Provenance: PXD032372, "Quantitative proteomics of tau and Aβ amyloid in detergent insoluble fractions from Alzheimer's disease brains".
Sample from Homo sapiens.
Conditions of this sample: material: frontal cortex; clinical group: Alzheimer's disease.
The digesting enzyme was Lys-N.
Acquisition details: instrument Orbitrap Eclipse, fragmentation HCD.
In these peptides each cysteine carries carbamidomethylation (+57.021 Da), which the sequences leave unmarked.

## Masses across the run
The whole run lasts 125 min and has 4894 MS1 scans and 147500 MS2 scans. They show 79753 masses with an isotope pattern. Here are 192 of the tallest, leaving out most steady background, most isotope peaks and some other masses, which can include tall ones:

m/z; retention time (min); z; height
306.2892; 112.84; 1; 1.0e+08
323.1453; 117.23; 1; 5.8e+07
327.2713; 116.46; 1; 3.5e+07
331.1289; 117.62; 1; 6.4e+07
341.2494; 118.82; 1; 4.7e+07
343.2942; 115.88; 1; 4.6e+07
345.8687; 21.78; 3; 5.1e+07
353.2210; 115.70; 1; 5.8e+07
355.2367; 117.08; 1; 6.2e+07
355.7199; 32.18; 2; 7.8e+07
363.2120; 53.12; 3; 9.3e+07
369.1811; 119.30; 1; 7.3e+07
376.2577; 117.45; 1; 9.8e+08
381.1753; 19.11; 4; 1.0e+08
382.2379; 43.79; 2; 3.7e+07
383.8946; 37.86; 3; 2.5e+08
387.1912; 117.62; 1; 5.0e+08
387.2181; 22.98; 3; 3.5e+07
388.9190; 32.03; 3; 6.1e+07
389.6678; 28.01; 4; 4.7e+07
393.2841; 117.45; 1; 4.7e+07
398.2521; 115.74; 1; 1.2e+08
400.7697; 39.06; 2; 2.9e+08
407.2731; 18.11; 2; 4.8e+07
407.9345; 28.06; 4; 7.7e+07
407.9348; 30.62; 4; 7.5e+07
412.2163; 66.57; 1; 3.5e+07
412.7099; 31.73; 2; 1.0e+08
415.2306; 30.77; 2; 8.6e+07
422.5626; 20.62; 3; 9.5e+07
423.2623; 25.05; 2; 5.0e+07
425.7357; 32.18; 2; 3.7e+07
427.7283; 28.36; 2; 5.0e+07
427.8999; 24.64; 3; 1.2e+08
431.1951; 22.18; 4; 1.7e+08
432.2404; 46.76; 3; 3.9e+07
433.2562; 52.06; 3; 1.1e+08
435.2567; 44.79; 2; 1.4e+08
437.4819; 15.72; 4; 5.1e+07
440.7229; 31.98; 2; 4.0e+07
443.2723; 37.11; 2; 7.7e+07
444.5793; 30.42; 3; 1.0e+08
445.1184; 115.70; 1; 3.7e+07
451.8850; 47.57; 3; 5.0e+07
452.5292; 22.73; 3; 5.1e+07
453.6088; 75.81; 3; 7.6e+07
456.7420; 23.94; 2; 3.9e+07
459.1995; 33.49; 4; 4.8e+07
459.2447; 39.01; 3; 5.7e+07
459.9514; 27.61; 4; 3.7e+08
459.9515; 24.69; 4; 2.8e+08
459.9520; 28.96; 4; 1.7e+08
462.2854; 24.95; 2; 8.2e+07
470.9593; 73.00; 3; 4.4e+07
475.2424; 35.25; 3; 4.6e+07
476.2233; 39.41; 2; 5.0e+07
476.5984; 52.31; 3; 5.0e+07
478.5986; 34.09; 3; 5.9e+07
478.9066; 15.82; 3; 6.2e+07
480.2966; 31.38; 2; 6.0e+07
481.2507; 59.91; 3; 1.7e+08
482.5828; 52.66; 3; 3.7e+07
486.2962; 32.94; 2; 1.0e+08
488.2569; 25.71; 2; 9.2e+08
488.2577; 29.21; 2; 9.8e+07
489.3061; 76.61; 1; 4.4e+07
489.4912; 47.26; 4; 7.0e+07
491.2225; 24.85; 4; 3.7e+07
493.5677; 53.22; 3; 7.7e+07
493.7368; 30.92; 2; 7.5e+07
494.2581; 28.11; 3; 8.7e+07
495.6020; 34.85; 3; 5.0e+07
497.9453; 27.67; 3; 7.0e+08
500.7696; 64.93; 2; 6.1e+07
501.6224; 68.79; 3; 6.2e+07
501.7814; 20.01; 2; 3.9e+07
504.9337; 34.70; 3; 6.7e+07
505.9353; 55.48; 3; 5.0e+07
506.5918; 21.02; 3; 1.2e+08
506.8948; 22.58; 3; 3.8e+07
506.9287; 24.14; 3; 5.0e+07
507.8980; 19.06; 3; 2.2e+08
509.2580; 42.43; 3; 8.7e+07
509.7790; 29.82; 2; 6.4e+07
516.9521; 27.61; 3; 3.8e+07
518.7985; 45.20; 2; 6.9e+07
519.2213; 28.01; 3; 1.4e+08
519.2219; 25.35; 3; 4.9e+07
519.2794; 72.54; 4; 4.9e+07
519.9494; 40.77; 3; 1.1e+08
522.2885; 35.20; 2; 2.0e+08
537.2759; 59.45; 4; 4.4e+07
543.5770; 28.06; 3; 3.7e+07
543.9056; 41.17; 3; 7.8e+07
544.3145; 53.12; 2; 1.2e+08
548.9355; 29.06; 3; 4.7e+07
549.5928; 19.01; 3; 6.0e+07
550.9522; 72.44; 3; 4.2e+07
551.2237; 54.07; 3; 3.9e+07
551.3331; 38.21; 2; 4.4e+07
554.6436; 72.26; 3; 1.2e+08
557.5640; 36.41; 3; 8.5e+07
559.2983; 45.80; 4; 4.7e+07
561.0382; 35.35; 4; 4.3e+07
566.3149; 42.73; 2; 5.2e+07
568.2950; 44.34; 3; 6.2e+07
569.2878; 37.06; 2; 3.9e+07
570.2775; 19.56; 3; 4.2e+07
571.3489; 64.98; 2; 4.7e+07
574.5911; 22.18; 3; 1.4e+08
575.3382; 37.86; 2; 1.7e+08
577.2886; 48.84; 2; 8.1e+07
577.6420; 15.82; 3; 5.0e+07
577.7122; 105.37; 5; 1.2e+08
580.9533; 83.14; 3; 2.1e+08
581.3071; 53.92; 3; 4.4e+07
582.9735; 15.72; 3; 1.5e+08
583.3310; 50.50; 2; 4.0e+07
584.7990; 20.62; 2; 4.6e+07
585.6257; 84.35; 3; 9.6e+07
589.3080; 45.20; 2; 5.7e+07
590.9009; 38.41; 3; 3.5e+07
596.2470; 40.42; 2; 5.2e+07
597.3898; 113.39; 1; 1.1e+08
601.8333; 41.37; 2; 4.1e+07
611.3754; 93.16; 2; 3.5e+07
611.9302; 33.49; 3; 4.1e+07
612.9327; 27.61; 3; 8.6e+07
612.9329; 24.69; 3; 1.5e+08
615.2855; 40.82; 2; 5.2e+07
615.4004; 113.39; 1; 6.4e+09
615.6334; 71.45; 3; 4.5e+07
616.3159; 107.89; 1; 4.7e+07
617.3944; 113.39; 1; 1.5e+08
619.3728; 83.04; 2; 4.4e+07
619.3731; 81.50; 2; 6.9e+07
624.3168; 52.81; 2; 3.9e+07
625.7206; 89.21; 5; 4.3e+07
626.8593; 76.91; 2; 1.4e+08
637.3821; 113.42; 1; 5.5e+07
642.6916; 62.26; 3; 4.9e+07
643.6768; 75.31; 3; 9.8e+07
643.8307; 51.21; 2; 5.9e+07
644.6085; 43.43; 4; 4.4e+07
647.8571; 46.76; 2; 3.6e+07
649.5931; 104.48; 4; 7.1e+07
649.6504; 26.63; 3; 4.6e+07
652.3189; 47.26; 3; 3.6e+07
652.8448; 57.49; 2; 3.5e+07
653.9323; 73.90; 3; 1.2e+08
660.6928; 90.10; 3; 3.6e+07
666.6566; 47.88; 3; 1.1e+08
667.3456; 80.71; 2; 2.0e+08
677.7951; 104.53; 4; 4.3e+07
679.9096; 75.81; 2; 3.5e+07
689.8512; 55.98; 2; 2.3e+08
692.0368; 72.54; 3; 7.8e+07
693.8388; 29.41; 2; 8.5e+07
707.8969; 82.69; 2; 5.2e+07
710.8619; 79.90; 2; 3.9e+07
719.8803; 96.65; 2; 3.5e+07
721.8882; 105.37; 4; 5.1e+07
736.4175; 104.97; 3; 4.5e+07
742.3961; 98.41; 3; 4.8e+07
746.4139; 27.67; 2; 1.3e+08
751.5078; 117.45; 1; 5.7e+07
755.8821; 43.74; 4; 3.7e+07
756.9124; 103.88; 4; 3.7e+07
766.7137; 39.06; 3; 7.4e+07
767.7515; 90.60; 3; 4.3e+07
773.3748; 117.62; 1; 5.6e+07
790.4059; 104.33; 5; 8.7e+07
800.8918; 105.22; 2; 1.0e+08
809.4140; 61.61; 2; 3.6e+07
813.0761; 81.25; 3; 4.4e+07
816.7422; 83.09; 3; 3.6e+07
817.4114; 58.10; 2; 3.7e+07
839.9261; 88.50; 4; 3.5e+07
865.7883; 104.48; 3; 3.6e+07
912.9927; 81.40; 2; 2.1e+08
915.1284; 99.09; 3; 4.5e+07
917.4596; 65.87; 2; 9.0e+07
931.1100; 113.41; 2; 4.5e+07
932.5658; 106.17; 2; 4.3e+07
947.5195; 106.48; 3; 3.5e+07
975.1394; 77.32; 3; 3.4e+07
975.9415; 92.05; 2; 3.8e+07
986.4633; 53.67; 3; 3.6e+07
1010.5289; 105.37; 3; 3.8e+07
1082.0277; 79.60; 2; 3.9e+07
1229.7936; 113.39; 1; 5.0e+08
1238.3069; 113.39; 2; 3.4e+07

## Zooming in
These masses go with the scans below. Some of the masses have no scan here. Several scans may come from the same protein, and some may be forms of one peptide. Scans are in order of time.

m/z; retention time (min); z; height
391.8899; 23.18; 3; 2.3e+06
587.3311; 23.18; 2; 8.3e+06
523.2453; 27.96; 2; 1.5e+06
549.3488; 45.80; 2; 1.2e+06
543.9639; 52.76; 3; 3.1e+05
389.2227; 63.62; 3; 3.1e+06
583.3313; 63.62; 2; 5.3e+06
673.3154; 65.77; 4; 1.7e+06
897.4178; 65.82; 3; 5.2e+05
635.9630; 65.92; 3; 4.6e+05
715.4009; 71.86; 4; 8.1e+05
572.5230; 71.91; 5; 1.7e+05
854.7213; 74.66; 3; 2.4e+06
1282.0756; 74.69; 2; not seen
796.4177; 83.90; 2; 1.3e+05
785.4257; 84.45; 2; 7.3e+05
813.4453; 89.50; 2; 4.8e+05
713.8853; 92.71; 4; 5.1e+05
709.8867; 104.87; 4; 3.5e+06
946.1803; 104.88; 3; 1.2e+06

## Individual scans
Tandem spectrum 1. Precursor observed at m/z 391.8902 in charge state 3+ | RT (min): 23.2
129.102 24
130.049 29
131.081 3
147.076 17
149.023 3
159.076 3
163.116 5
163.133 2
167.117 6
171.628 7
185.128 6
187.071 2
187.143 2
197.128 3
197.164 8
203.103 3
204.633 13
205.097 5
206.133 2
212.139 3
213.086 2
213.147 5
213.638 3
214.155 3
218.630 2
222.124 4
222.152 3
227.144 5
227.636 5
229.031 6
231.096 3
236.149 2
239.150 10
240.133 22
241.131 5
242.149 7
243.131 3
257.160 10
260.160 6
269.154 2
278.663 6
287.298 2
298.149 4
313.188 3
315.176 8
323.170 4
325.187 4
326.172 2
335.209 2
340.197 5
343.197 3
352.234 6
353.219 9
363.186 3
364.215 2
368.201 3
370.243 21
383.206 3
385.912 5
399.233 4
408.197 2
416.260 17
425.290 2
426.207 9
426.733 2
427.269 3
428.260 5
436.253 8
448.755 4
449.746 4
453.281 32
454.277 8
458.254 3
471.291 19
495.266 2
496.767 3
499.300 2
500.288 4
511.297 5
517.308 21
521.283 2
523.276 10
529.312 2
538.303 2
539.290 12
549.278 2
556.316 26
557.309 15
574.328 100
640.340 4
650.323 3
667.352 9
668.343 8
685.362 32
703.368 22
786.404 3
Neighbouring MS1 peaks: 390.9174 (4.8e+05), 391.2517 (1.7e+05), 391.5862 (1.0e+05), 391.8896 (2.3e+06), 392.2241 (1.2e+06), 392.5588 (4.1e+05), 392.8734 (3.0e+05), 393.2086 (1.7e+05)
Match: KQLTEGTRLQ
Confidence in the match: 99%
Peak labels:
y1 +Q 147.076
y2 +L 260.160
y3 +R 416.260
y4 +T 517.308
y5 +G 574.328
y6 +E 703.368
b2 +KQ 257.160
b3 +L 370.243
b4 +T 471.291
b4++ 236.149
y1-NH3 130.049
y2-H2O 242.149
y2-NH3 243.131
y3-NH3 399.233
y4-H2O 499.300
y5-H2O 556.316
y5-H2O++ 278.663
y6-H2O 685.362
y7-H2O 786.404
b2-H2O 239.150
b2-NH3 240.133
b3-H2O 352.234
b3-NH3 353.219
b4-H2O 453.281
b4-H2O++ 227.144
b4-NH3++ 227.636
int GT-CO 131.081
int GT 159.076
int EG 187.071
int TE-CO 203.103
int TE-H2O 213.086
int TE 231.096
int GTR 315.176
int QLT-H2O 325.187
int QLT 343.197
int GTRL 428.260

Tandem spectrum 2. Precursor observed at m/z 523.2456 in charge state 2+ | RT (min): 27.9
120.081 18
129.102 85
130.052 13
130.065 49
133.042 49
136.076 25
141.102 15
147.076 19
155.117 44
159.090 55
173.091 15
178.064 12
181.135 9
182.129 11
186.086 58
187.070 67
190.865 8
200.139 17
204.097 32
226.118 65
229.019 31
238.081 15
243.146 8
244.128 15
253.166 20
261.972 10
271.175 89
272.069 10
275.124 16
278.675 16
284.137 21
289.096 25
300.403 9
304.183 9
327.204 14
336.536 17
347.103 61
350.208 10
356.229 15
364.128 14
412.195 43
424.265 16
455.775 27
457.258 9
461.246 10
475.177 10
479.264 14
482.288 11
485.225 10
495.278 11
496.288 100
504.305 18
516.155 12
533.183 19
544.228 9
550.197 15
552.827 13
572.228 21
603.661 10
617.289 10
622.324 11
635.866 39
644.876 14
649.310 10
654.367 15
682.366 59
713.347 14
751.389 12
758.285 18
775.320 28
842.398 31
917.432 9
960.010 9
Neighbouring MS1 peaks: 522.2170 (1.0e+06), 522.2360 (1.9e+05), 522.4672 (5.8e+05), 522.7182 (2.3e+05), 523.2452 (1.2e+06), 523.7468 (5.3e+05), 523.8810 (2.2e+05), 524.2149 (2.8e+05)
Match: KAAPQWCQG
Confidence in the match: 99%
Peak labels:
y2 +QG 204.097
y3 +C 364.128
y6 +PQW 775.320
b2 +KA 200.139
b3 +A 271.175
b5 +PQ 496.288
b6 +W 682.366
b7 +C 842.398
y2-H2O 186.086
y2-NH3 187.070
y3-NH3 347.103
y4-NH3 533.183
y6-NH3 758.285
b2-H2O 182.129
b3-H2O 253.166
b5-NH3 479.264
a6 654.367
int PQW 412.195
int QWC 475.177
int PQWC 572.228
imm C(cam) 133.042
imm W 159.090

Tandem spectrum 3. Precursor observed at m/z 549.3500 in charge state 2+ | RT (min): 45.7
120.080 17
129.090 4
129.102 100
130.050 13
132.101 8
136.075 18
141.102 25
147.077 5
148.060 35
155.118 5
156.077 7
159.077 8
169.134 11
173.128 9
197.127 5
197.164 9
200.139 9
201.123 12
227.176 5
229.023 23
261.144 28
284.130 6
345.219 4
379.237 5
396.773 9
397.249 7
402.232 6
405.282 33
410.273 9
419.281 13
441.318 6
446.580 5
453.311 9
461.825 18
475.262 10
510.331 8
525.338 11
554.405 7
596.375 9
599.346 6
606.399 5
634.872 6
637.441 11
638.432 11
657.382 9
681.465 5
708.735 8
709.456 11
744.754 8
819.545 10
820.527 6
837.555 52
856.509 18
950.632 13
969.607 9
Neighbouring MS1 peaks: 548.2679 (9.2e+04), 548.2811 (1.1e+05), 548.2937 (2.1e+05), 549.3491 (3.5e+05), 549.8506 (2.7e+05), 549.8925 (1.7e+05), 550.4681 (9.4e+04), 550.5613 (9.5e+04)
Match: KIAKPVSLLE
Confidence in the match: 99%
Peak labels:
y1 +E 148.060
y2 +L 261.144
y6 657.382
y8 +AK 856.509
b4 441.318
b6 +PV 637.441
b8 +SL 837.555
b8++ 419.281
b9 +L 950.632
y1-H2O 130.050
b8-H2O 819.545
b8-NH3 820.527
b8-H2O++ 410.273
int PVSLL 510.331

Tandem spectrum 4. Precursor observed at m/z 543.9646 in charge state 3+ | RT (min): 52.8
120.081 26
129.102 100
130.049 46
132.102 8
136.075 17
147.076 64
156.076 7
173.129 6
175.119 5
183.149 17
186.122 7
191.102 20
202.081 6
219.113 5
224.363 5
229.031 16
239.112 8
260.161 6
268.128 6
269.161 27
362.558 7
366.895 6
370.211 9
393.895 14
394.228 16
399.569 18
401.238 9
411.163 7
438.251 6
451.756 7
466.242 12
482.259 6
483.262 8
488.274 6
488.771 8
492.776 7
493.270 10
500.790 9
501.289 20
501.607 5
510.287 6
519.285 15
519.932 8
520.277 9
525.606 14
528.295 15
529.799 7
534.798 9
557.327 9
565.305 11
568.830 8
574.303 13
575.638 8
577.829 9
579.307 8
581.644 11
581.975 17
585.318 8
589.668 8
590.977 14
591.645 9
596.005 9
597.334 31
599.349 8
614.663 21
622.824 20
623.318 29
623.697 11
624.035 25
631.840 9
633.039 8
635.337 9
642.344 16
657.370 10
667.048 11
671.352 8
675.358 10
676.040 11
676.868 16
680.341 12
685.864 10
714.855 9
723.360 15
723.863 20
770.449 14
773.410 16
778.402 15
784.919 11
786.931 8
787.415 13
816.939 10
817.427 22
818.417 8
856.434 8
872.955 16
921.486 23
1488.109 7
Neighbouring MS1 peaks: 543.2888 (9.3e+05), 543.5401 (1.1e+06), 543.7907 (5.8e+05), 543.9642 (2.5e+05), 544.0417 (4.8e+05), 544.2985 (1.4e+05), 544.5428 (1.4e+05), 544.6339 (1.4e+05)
Match: KRSVGELPSTVESLQ
Confidence in the match: 99%
Peak labels:
y1 +Q 147.076
y2 +L 260.161
b6 657.370
b7 +L 770.449
b10++ +PST 528.295
b11++ +V 577.829
b12++ +E 642.344
b13++ +S 685.864
y1-NH3 130.049
b10-H2O++ 519.285
b11-H2O++ 568.830
b13-H2O++ 676.868

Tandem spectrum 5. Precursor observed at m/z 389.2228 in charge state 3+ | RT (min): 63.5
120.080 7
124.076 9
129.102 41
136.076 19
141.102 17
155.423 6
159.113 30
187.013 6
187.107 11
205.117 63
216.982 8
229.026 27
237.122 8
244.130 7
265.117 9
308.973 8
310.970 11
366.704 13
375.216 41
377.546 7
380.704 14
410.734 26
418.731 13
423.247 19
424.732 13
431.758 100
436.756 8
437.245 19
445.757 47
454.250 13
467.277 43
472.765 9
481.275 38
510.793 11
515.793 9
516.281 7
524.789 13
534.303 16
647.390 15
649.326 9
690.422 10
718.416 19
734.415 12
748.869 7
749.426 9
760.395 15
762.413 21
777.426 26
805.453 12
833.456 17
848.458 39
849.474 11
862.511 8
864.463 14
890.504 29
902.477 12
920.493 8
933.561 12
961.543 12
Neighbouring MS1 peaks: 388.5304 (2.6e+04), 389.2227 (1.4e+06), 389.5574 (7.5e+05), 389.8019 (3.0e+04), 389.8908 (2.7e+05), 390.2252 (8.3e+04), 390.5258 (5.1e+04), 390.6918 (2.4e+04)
Match: KDLRTYLASV
Confidence in the match: 99%
Peak labels:
y2 +SV 205.117
b2 +KD 244.130
b6 777.426
b7 +L 890.504
b7++ 445.757
b8 +A 961.543
b8++ 481.275
b9++ +S 524.789
y2-H2O 187.107
b6-NH3 760.395
b6-NH3++ 380.704
b7-H2O++ 436.756
b7-NH3++ 437.245
b8-NH3++ 472.765
b9-NH3++ 516.281
a6 749.426
a7 862.511
int LRTY 534.303
imm Y 136.076

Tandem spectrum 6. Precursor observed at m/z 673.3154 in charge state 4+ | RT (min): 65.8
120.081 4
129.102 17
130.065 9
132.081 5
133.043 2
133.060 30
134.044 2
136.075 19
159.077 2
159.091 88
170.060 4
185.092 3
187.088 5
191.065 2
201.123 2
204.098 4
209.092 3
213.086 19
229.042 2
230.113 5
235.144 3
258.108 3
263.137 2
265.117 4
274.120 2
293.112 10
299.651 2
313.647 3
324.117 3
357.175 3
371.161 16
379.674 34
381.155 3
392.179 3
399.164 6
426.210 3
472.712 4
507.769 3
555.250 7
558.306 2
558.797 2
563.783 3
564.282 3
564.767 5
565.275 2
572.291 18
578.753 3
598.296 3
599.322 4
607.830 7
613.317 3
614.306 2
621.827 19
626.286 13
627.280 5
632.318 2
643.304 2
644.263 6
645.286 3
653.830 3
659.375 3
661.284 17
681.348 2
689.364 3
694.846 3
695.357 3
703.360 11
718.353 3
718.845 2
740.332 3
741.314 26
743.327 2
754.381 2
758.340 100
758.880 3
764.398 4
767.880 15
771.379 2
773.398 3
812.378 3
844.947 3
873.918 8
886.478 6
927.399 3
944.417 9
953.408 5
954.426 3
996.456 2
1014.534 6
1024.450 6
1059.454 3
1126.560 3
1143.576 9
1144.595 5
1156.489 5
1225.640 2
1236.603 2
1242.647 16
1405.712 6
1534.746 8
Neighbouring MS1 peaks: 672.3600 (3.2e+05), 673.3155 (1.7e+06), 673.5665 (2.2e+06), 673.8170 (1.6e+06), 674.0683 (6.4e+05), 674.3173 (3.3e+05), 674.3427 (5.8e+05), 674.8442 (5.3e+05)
Match: KKLNECLQEVYEPDWPGRDEAN
Confidence in the match: 99%
Peak labels:
y1 +N 133.060
y2 +A 204.098
y6 661.284
y7 +P 758.340
y7++ 379.674
y8 +W 944.417
y8++ 472.712
y9 +D 1059.454
y10 +P 1156.489
y10++ 578.753
b2++ +KK 129.102
b6 773.398
b7 +L 886.478
b8 +Q 1014.534
b8++ 507.769
b9 +E 1143.576
b9++ 572.291
b10 +V 1242.647
b10++ 621.827
b11 +Y 1405.712
b11++ 703.360
b12 +E 1534.746
b12++ 767.880
b14++ +PD 873.918
y6-NH3 644.263
y7-H2O 740.332
y7-NH3 741.314
y7-NH3++ 371.161
y8-NH3 927.399
b9-NH3 1126.560
b9-NH3++ 563.783
b10-NH3++ 613.317
b11-NH3++ 694.846
b12-H2O++ 758.880
int PD-CO 185.092
int PD 213.086
int QE-CO 230.113
int VY-CO 235.144
int QE 258.108
int VY 263.137
int YE-CO 265.117
int CL 274.120
int YE 293.112
int LNE 357.175
int EVY 392.179
int PDW 399.164
int PGRD 426.210
int PGRDE 555.250
int PGRDEA 626.286
imm C(cam) 133.043
imm Y 136.075
imm W 159.091
b9-NH3++ M+1 564.282

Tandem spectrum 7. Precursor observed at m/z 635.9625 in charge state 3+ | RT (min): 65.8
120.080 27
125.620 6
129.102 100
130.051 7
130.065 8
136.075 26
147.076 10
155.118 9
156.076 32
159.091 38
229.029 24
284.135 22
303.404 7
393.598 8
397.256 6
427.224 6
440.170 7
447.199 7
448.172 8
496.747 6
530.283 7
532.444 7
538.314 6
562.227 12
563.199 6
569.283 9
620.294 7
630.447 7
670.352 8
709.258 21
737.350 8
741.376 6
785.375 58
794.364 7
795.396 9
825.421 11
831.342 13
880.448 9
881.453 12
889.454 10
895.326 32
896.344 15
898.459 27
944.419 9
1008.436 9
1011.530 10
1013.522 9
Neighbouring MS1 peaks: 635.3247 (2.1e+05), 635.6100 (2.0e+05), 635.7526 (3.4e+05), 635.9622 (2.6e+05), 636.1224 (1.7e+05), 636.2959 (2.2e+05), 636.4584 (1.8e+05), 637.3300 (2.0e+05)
Match: KIAENNDLLWM[Oxidation]DYHQ
Confidence in the match: 99%
Peak labels:
y1 +Q 147.076
y2 +H 284.135
y3 +Y 447.199
y4 +D 562.227
y5 +M[Oxidation] 709.258
y6 +W 895.326
y6++ 448.172
y7 +L 1008.436
b6 670.352
b7 +D 785.375
b8 +L 898.459
b9 +L 1011.530
y1-NH3 130.051
y6-CH4SO 831.342
y7-CH4SO 944.419
b8-H2O 880.448
imm Y 136.075
imm W 159.091

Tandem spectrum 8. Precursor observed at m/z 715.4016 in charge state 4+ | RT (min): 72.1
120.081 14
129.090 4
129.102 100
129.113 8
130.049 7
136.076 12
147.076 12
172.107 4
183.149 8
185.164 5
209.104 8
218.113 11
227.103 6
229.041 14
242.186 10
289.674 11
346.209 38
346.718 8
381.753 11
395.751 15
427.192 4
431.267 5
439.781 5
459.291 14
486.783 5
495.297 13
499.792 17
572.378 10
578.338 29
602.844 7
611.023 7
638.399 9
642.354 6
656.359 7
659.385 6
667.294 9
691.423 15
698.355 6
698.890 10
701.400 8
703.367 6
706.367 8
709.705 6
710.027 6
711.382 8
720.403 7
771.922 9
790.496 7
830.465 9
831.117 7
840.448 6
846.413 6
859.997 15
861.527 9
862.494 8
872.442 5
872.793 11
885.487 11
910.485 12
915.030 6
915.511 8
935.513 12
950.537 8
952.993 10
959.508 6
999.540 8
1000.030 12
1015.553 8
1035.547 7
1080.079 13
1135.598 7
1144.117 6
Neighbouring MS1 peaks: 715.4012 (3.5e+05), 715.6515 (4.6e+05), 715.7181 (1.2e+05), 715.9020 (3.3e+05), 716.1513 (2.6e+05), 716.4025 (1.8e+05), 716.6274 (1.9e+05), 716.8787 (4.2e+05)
Match: KLQAHLVAQTNLLRNQAEEELIKAQ
Confidence in the match: 99%
Peak labels:
y1 +Q 147.076
y2 +A 218.113
y3 +K 346.209
y4 +I 459.291
y5 +L 572.378
y7 +EE 830.465
y8 +E 959.508
y16++ 935.513
y17++ +Q 999.540
b2 +KL 242.186
b5 +QAH 578.338
b5++ 289.674
b6 +L 691.423
b7 +V 790.496
b7++ 395.751
b8 +A 861.527
b8++ 431.267
b9++ +Q 495.297
b11++ +TN 602.844
b12++ +L 659.385
b16++ 915.030
b17++ +A 950.537
b20++ +EEE 1144.117
y1-NH3 130.049
y12-NH3++ 706.367
b9-NH3++ 486.783
b20-NH3++ 1135.598
imm R 129.113

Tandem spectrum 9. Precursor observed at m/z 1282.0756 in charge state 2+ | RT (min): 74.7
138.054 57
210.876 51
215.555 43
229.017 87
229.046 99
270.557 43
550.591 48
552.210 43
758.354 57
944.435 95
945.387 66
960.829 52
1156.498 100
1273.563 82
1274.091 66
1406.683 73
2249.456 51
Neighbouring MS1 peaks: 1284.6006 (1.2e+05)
Match: KLNECLQEVYEPDWPGRDEAN via the M+1 peak
Confidence in the match: 55%
Peak labels:
y7 758.354
y8 +W 944.435
y10 +PD 1156.498
b11 1406.683

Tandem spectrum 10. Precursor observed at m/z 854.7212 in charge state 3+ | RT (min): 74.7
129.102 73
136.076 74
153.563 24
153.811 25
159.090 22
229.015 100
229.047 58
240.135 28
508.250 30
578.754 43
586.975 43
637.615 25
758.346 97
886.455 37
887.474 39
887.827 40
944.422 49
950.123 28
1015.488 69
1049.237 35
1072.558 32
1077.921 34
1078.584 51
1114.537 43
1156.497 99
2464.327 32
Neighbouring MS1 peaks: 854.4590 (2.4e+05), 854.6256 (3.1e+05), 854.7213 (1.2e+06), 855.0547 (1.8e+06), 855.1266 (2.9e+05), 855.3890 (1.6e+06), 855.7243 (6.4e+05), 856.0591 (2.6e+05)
Against scan 6, the neutral mass is about 128.09 Da lighter. Shared peaks include scan 6's y7, y8, y10 and y10++. Moved by the same mass, divided by the ion's charge: that scan's b8 to 886.455 (b7 here), b9 to 1015.488 (b8 here), b9++ to 508.250 (b8++ here), b10 to 1114.537 (b9 here).
Match: KLNECLQEVYEPDWPGRDEAN
Confidence in the match: 90%
Peak labels:
y7 758.346
y8 +W 944.422
y10 +PD 1156.497
y10++ 578.754
b7 886.455
b8 +E 1015.488
b8++ 508.250
b9 +V 1114.537
imm Y 136.076
imm W 159.090

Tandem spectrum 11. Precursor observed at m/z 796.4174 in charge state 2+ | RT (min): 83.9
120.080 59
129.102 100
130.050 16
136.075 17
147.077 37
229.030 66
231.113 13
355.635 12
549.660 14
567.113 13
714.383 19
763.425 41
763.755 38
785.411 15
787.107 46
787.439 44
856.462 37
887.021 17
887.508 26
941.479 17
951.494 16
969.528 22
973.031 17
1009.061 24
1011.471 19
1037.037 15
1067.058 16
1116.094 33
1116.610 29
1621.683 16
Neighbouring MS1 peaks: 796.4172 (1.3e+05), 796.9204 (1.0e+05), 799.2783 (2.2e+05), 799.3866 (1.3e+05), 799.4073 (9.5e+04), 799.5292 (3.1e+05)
Match: KSINDNIAIFTEVQ
Confidence in the match: 90%
Peak labels:
y1 +Q 147.077
b7 785.411
b8 +A 856.462
b9 +I 969.528
b10 +F 1116.610
y1-NH3 130.050
b13-H2O++ 714.383
imm F 120.080

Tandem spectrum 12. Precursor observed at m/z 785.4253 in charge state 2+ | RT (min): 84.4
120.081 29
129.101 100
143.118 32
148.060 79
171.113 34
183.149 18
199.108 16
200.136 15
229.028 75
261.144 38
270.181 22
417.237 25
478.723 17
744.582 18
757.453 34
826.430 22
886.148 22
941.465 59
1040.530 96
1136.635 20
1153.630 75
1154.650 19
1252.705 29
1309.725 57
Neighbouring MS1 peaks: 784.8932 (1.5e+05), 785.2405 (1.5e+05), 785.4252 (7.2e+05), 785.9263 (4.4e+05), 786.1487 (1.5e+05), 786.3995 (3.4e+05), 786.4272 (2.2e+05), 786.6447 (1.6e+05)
Match: KLNQNLN[Deamidated]DVLVGLE
Confidence in the match: 45%
Alternative assignments: KLN[Deamidated]QNLNDVLVGLE, probability 25%; KLNQN[Deamidated]LNDVLVGLE, probability 20%; KLNQ[Deamidated]NLNDVLVGLE, probability 5%
Localization is not certain.
Peak labels (top candidate):
y1 +E 148.060
y2 +L 261.144
y4 +VG 417.237
b7 826.430
b8 +D 941.465
b9 +V 1040.530
b10 +L 1153.630
b11 +V 1252.705
b12 +G 1309.725
int GL-CO 143.118
int GL 171.113
int LVG 270.181

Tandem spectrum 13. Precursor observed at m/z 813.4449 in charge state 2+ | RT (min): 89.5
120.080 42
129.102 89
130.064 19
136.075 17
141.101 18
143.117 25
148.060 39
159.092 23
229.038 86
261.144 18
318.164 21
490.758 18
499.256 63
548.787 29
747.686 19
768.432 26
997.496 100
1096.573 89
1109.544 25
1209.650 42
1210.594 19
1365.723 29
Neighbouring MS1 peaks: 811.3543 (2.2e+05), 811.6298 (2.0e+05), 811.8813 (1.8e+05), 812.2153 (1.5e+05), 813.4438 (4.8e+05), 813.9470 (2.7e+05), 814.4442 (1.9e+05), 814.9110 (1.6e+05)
Match: unknown

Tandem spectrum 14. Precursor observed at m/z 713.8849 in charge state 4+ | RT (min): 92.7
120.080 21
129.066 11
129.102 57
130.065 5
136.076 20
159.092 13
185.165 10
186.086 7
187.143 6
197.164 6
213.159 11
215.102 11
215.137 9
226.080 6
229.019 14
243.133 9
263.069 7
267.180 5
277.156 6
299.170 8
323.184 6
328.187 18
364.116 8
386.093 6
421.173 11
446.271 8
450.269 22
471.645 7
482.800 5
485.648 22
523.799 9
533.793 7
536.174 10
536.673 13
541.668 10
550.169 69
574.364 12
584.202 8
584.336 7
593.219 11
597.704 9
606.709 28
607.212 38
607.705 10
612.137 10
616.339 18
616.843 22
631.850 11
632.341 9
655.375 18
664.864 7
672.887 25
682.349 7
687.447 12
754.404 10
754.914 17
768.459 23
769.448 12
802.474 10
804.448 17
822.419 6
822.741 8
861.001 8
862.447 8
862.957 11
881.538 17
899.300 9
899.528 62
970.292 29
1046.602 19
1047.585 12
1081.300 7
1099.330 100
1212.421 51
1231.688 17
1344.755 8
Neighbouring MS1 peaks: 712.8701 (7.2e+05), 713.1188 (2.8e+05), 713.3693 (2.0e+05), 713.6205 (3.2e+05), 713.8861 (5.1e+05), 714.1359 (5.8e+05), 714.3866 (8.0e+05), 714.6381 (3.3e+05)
Match: KLVDQALLTM[Oxidation]DTYLGQFPDIKSRIA
Confidence in the match: 99%
Peak labels:
y4 446.271
y5 +K 574.364
y6 +I 687.447
y7 +D 802.474
y8 +P 899.528
y8++ 450.269
y9 +F 1046.602
y9++ 523.799
y11 +GQ 1231.688
y11++ 616.339
y12 +L 1344.755
y12++ 672.887
y13++ +Y 754.404
y15++ +DT 862.447
b5 584.336
b6 +A 655.375
b6++ 328.187
b7 +L 768.459
b8 +L 881.538
b9-H2O++ 482.800
int LGQ 299.170
int TM[Oxidation]D 364.116
imm F 120.080
imm Y 136.076
y11++ M+1 616.843

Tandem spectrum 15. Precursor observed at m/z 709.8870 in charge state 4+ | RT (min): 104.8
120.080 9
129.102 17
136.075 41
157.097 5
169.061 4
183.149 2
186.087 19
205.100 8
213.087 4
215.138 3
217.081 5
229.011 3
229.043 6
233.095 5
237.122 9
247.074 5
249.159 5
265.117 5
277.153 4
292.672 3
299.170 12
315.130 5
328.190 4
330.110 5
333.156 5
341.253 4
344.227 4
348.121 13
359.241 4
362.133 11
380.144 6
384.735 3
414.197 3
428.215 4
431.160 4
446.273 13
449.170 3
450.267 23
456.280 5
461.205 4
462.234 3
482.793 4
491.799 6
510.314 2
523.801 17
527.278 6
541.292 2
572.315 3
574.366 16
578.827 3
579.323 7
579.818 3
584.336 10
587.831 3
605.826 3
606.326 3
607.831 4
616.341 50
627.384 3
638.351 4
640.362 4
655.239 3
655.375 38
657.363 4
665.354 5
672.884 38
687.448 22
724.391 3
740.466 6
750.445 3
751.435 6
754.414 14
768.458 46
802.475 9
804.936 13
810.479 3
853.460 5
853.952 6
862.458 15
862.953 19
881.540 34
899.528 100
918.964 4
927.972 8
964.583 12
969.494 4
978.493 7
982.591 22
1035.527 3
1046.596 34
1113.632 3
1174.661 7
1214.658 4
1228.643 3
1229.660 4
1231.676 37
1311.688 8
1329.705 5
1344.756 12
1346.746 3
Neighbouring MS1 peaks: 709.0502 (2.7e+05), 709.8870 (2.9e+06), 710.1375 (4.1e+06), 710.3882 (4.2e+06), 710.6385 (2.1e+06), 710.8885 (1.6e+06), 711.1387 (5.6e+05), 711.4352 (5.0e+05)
Relative to scan 14, the neutral mass is about 15.99 Da lighter. Shared peaks include scan 14's y9, y9++, y11, y11++, y12, y12++, y13++ and y15++.
Match: KLVDQALLTMDTYLGQFPDIKSRIA
Confidence in the match: 99%
Peak labels:
y3 +RIA 359.241
y4 +S 446.273
y5 +K 574.366
y6 +I 687.448
y6++ 344.227
y7 +D 802.475
y8 +P 899.528
y8++ 450.267
y9 +F 1046.596
y9++ 523.801
y10 +Q 1174.661
y10++ 587.831
y11 +G 1231.676
y11++ 616.341
y12 +L 1344.756
y12++ 672.884
y13++ +Y 754.414
y14++ +T 804.936
y15++ +D 862.458
y16++ +M 927.972
y17++ +T 978.493
b3 +KLV 341.253
b4 +D 456.280
b5 +Q 584.336
b5++ 292.672
b6 +A 655.375
b6++ 328.190
b7 +L 768.458
b7++ 384.735
b8 +L 881.540
b9 +T 982.591
b9++ 491.799
b10 +M 1113.632
b11 +D 1228.643
b12 +T 1329.705
b12++ 665.354
b17++ 969.494
y10-H2O++ 578.827
y10-NH3++ 579.323
y11-NH3 1214.658
y11-NH3++ 607.831
y16-H2O++ 918.964
b6-NH3 638.351
b7-H2O 750.445
b7-NH3 751.435
b9-H2O 964.583
b9-H2O++ 482.793
b11-H2O++ 605.826
b12-H2O 1311.688
a6 627.384
a7 740.466
int GQ 186.087
int TM-CO 205.100
int PD 213.087
int LT 215.138
int DT 217.081
int TM 233.095
int TY-CO 237.122
int MD 247.074
int YL-CO 249.159
int TY 265.117
int YL 277.153
int LGQ 299.170
int DQA 315.130
int TMD-H2O 330.110
int GQF 333.156
int TMD 348.121
int DTY-H2O 362.133
int DTY 380.144
int VDQA 414.197
int DQAL 428.215
int TMDT 449.170
int LTMD 461.205
int YLGQ 462.234
imm F 120.080
imm Y 136.075
b11-H2O++ M+1 606.326
y15++ M+1 862.953

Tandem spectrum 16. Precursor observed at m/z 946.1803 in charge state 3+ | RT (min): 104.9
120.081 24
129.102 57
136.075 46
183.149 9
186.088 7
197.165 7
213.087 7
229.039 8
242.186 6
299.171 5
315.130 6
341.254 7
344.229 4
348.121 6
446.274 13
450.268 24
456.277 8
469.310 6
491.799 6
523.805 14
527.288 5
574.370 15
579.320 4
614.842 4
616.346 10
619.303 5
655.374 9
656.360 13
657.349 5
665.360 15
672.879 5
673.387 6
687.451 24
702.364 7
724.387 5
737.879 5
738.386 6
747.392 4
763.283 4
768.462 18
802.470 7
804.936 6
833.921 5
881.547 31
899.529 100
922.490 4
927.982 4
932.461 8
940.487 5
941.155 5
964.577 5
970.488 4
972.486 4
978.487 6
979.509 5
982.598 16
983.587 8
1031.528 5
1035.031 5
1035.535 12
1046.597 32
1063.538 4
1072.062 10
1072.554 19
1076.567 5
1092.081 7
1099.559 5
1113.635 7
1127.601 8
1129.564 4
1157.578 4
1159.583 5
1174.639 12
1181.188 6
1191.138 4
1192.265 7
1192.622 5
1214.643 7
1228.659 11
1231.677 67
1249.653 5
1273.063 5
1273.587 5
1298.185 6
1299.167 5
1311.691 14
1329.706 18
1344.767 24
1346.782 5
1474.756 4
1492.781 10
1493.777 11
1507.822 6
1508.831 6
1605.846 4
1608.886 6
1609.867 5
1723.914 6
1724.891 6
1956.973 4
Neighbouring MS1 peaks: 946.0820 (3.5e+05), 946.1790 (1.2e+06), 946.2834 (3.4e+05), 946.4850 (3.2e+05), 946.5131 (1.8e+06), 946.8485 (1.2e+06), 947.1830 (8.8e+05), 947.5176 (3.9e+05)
Same neutral mass as scan 15, in a different charge state and at about the same time. Shared peaks include that scan's y10, y11, y11++, y12, y12++, y14++, y16++ and y17++.
Match: KLVDQALLTMDTYLGQFPDIKSRIA
Confidence in the match: 99%
Peak labels:
y4 446.274
y5 +K 574.370
y6 +I 687.451
y6++ 344.229
y7 +D 802.470
y8 +P 899.529
y8++ 450.268
y9 +F 1046.597
y9++ 523.805
y10 +Q 1174.639
y11 +G 1231.677
y11++ 616.346
y12 +L 1344.767
y12++ 672.879
y13 +Y 1507.822
y14 +T 1608.886
y14++ 804.936
y15 +D 1723.914
y16++ +M 927.982
y17++ +T 978.487
y18++ +L 1035.031
y21++ +QAL 1191.138
y23++ +VD 1298.185
b2 +KL 242.186
b3 +V 341.254
b4 +D 456.277
b6 +QA 655.374
b7 +L 768.462
b8 +L 881.547
b9 +T 982.598
b9++ 491.799
b10 +M 1113.635
b11 +D 1228.659
b11++ 614.842
b12 +T 1329.706
b12++ 665.360
b13 +Y 1492.781
b14 +L 1605.846
y10-NH3++ 579.320
y11-NH3 1214.643
b9-H2O 964.577
b12-H2O 1311.691
b12-H2O++ 656.360
b13-H2O 1474.756
b13-H2O++ 737.879
b13-NH3++ 738.386
prec-NH3+++ 940.487
int GQ 186.088
int PD 213.087
int LGQ 299.171
int DQA 315.130
int TMD 348.121
imm F 120.081
imm Y 136.075
y12++ M+1 673.387
b13 M+1 1493.777
y13 M+1 1508.831

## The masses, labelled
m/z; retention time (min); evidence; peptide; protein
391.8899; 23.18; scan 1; KQLTEGTRLQ; BIN1
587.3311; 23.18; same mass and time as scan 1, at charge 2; KQLTEGTRLQ; BIN1
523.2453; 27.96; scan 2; KAAPQWCQG; BIN1
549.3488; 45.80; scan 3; KIAKPVSLLE; BIN1
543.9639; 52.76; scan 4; KRSVGELPSTVESLQ; CKAP4
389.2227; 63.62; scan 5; KDLRTYLASV; BIN1
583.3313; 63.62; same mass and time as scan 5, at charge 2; KDLRTYLASV; BIN1
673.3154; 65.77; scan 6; KKLNECLQEVYEPDWPGRDEAN; BIN1
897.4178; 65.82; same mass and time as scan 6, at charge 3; KKLNECLQEVYEPDWPGRDEAN; BIN1
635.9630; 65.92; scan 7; KIAENNDLLWM[Oxidation]DYHQ; BIN1
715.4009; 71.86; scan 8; KLQAHLVAQTNLLRNQAEEELIKAQ; BIN1
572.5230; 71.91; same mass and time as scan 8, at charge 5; KLQAHLVAQTNLLRNQAEEELIKAQ; BIN1
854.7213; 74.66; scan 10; KLNECLQEVYEPDWPGRDEAN; BIN1
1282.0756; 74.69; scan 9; KLNECLQEVYEPDWPGRDEAN via the M+1 peak (uncertain); BIN1, if the peptide is right
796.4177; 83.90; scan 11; KSINDNIAIFTEVQ; CKAP4
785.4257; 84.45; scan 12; KLNQNLN[Deamidated]DVLVGLE (site uncertain); BIN1
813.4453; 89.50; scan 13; unassigned; -
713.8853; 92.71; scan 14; KLVDQALLTM[Oxidation]DTYLGQFPDIKSRIA; BIN1
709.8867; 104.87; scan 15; KLVDQALLTMDTYLGQFPDIKSRIA; BIN1
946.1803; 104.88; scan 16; KLVDQALLTMDTYLGQFPDIKSRIA; BIN1

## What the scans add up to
- Scans 1, 2, 3, 5, 6, 7, 8, 10, 12, 14, 15 and 16: 10 peptides of Myc box-dependent-interacting protein 1 (BIN1, O00499). These scans cover residues 53-72, 80-141, 170-213 and 258-271 of its 593 residues. Scan 9 may belong here too.
- Scans 4 and 11: 2 peptides of Cytoskeleton-associated protein 4 (CKAP4, Q07065). These scans cover residues 246-259 and 490-504 of its 602 residues.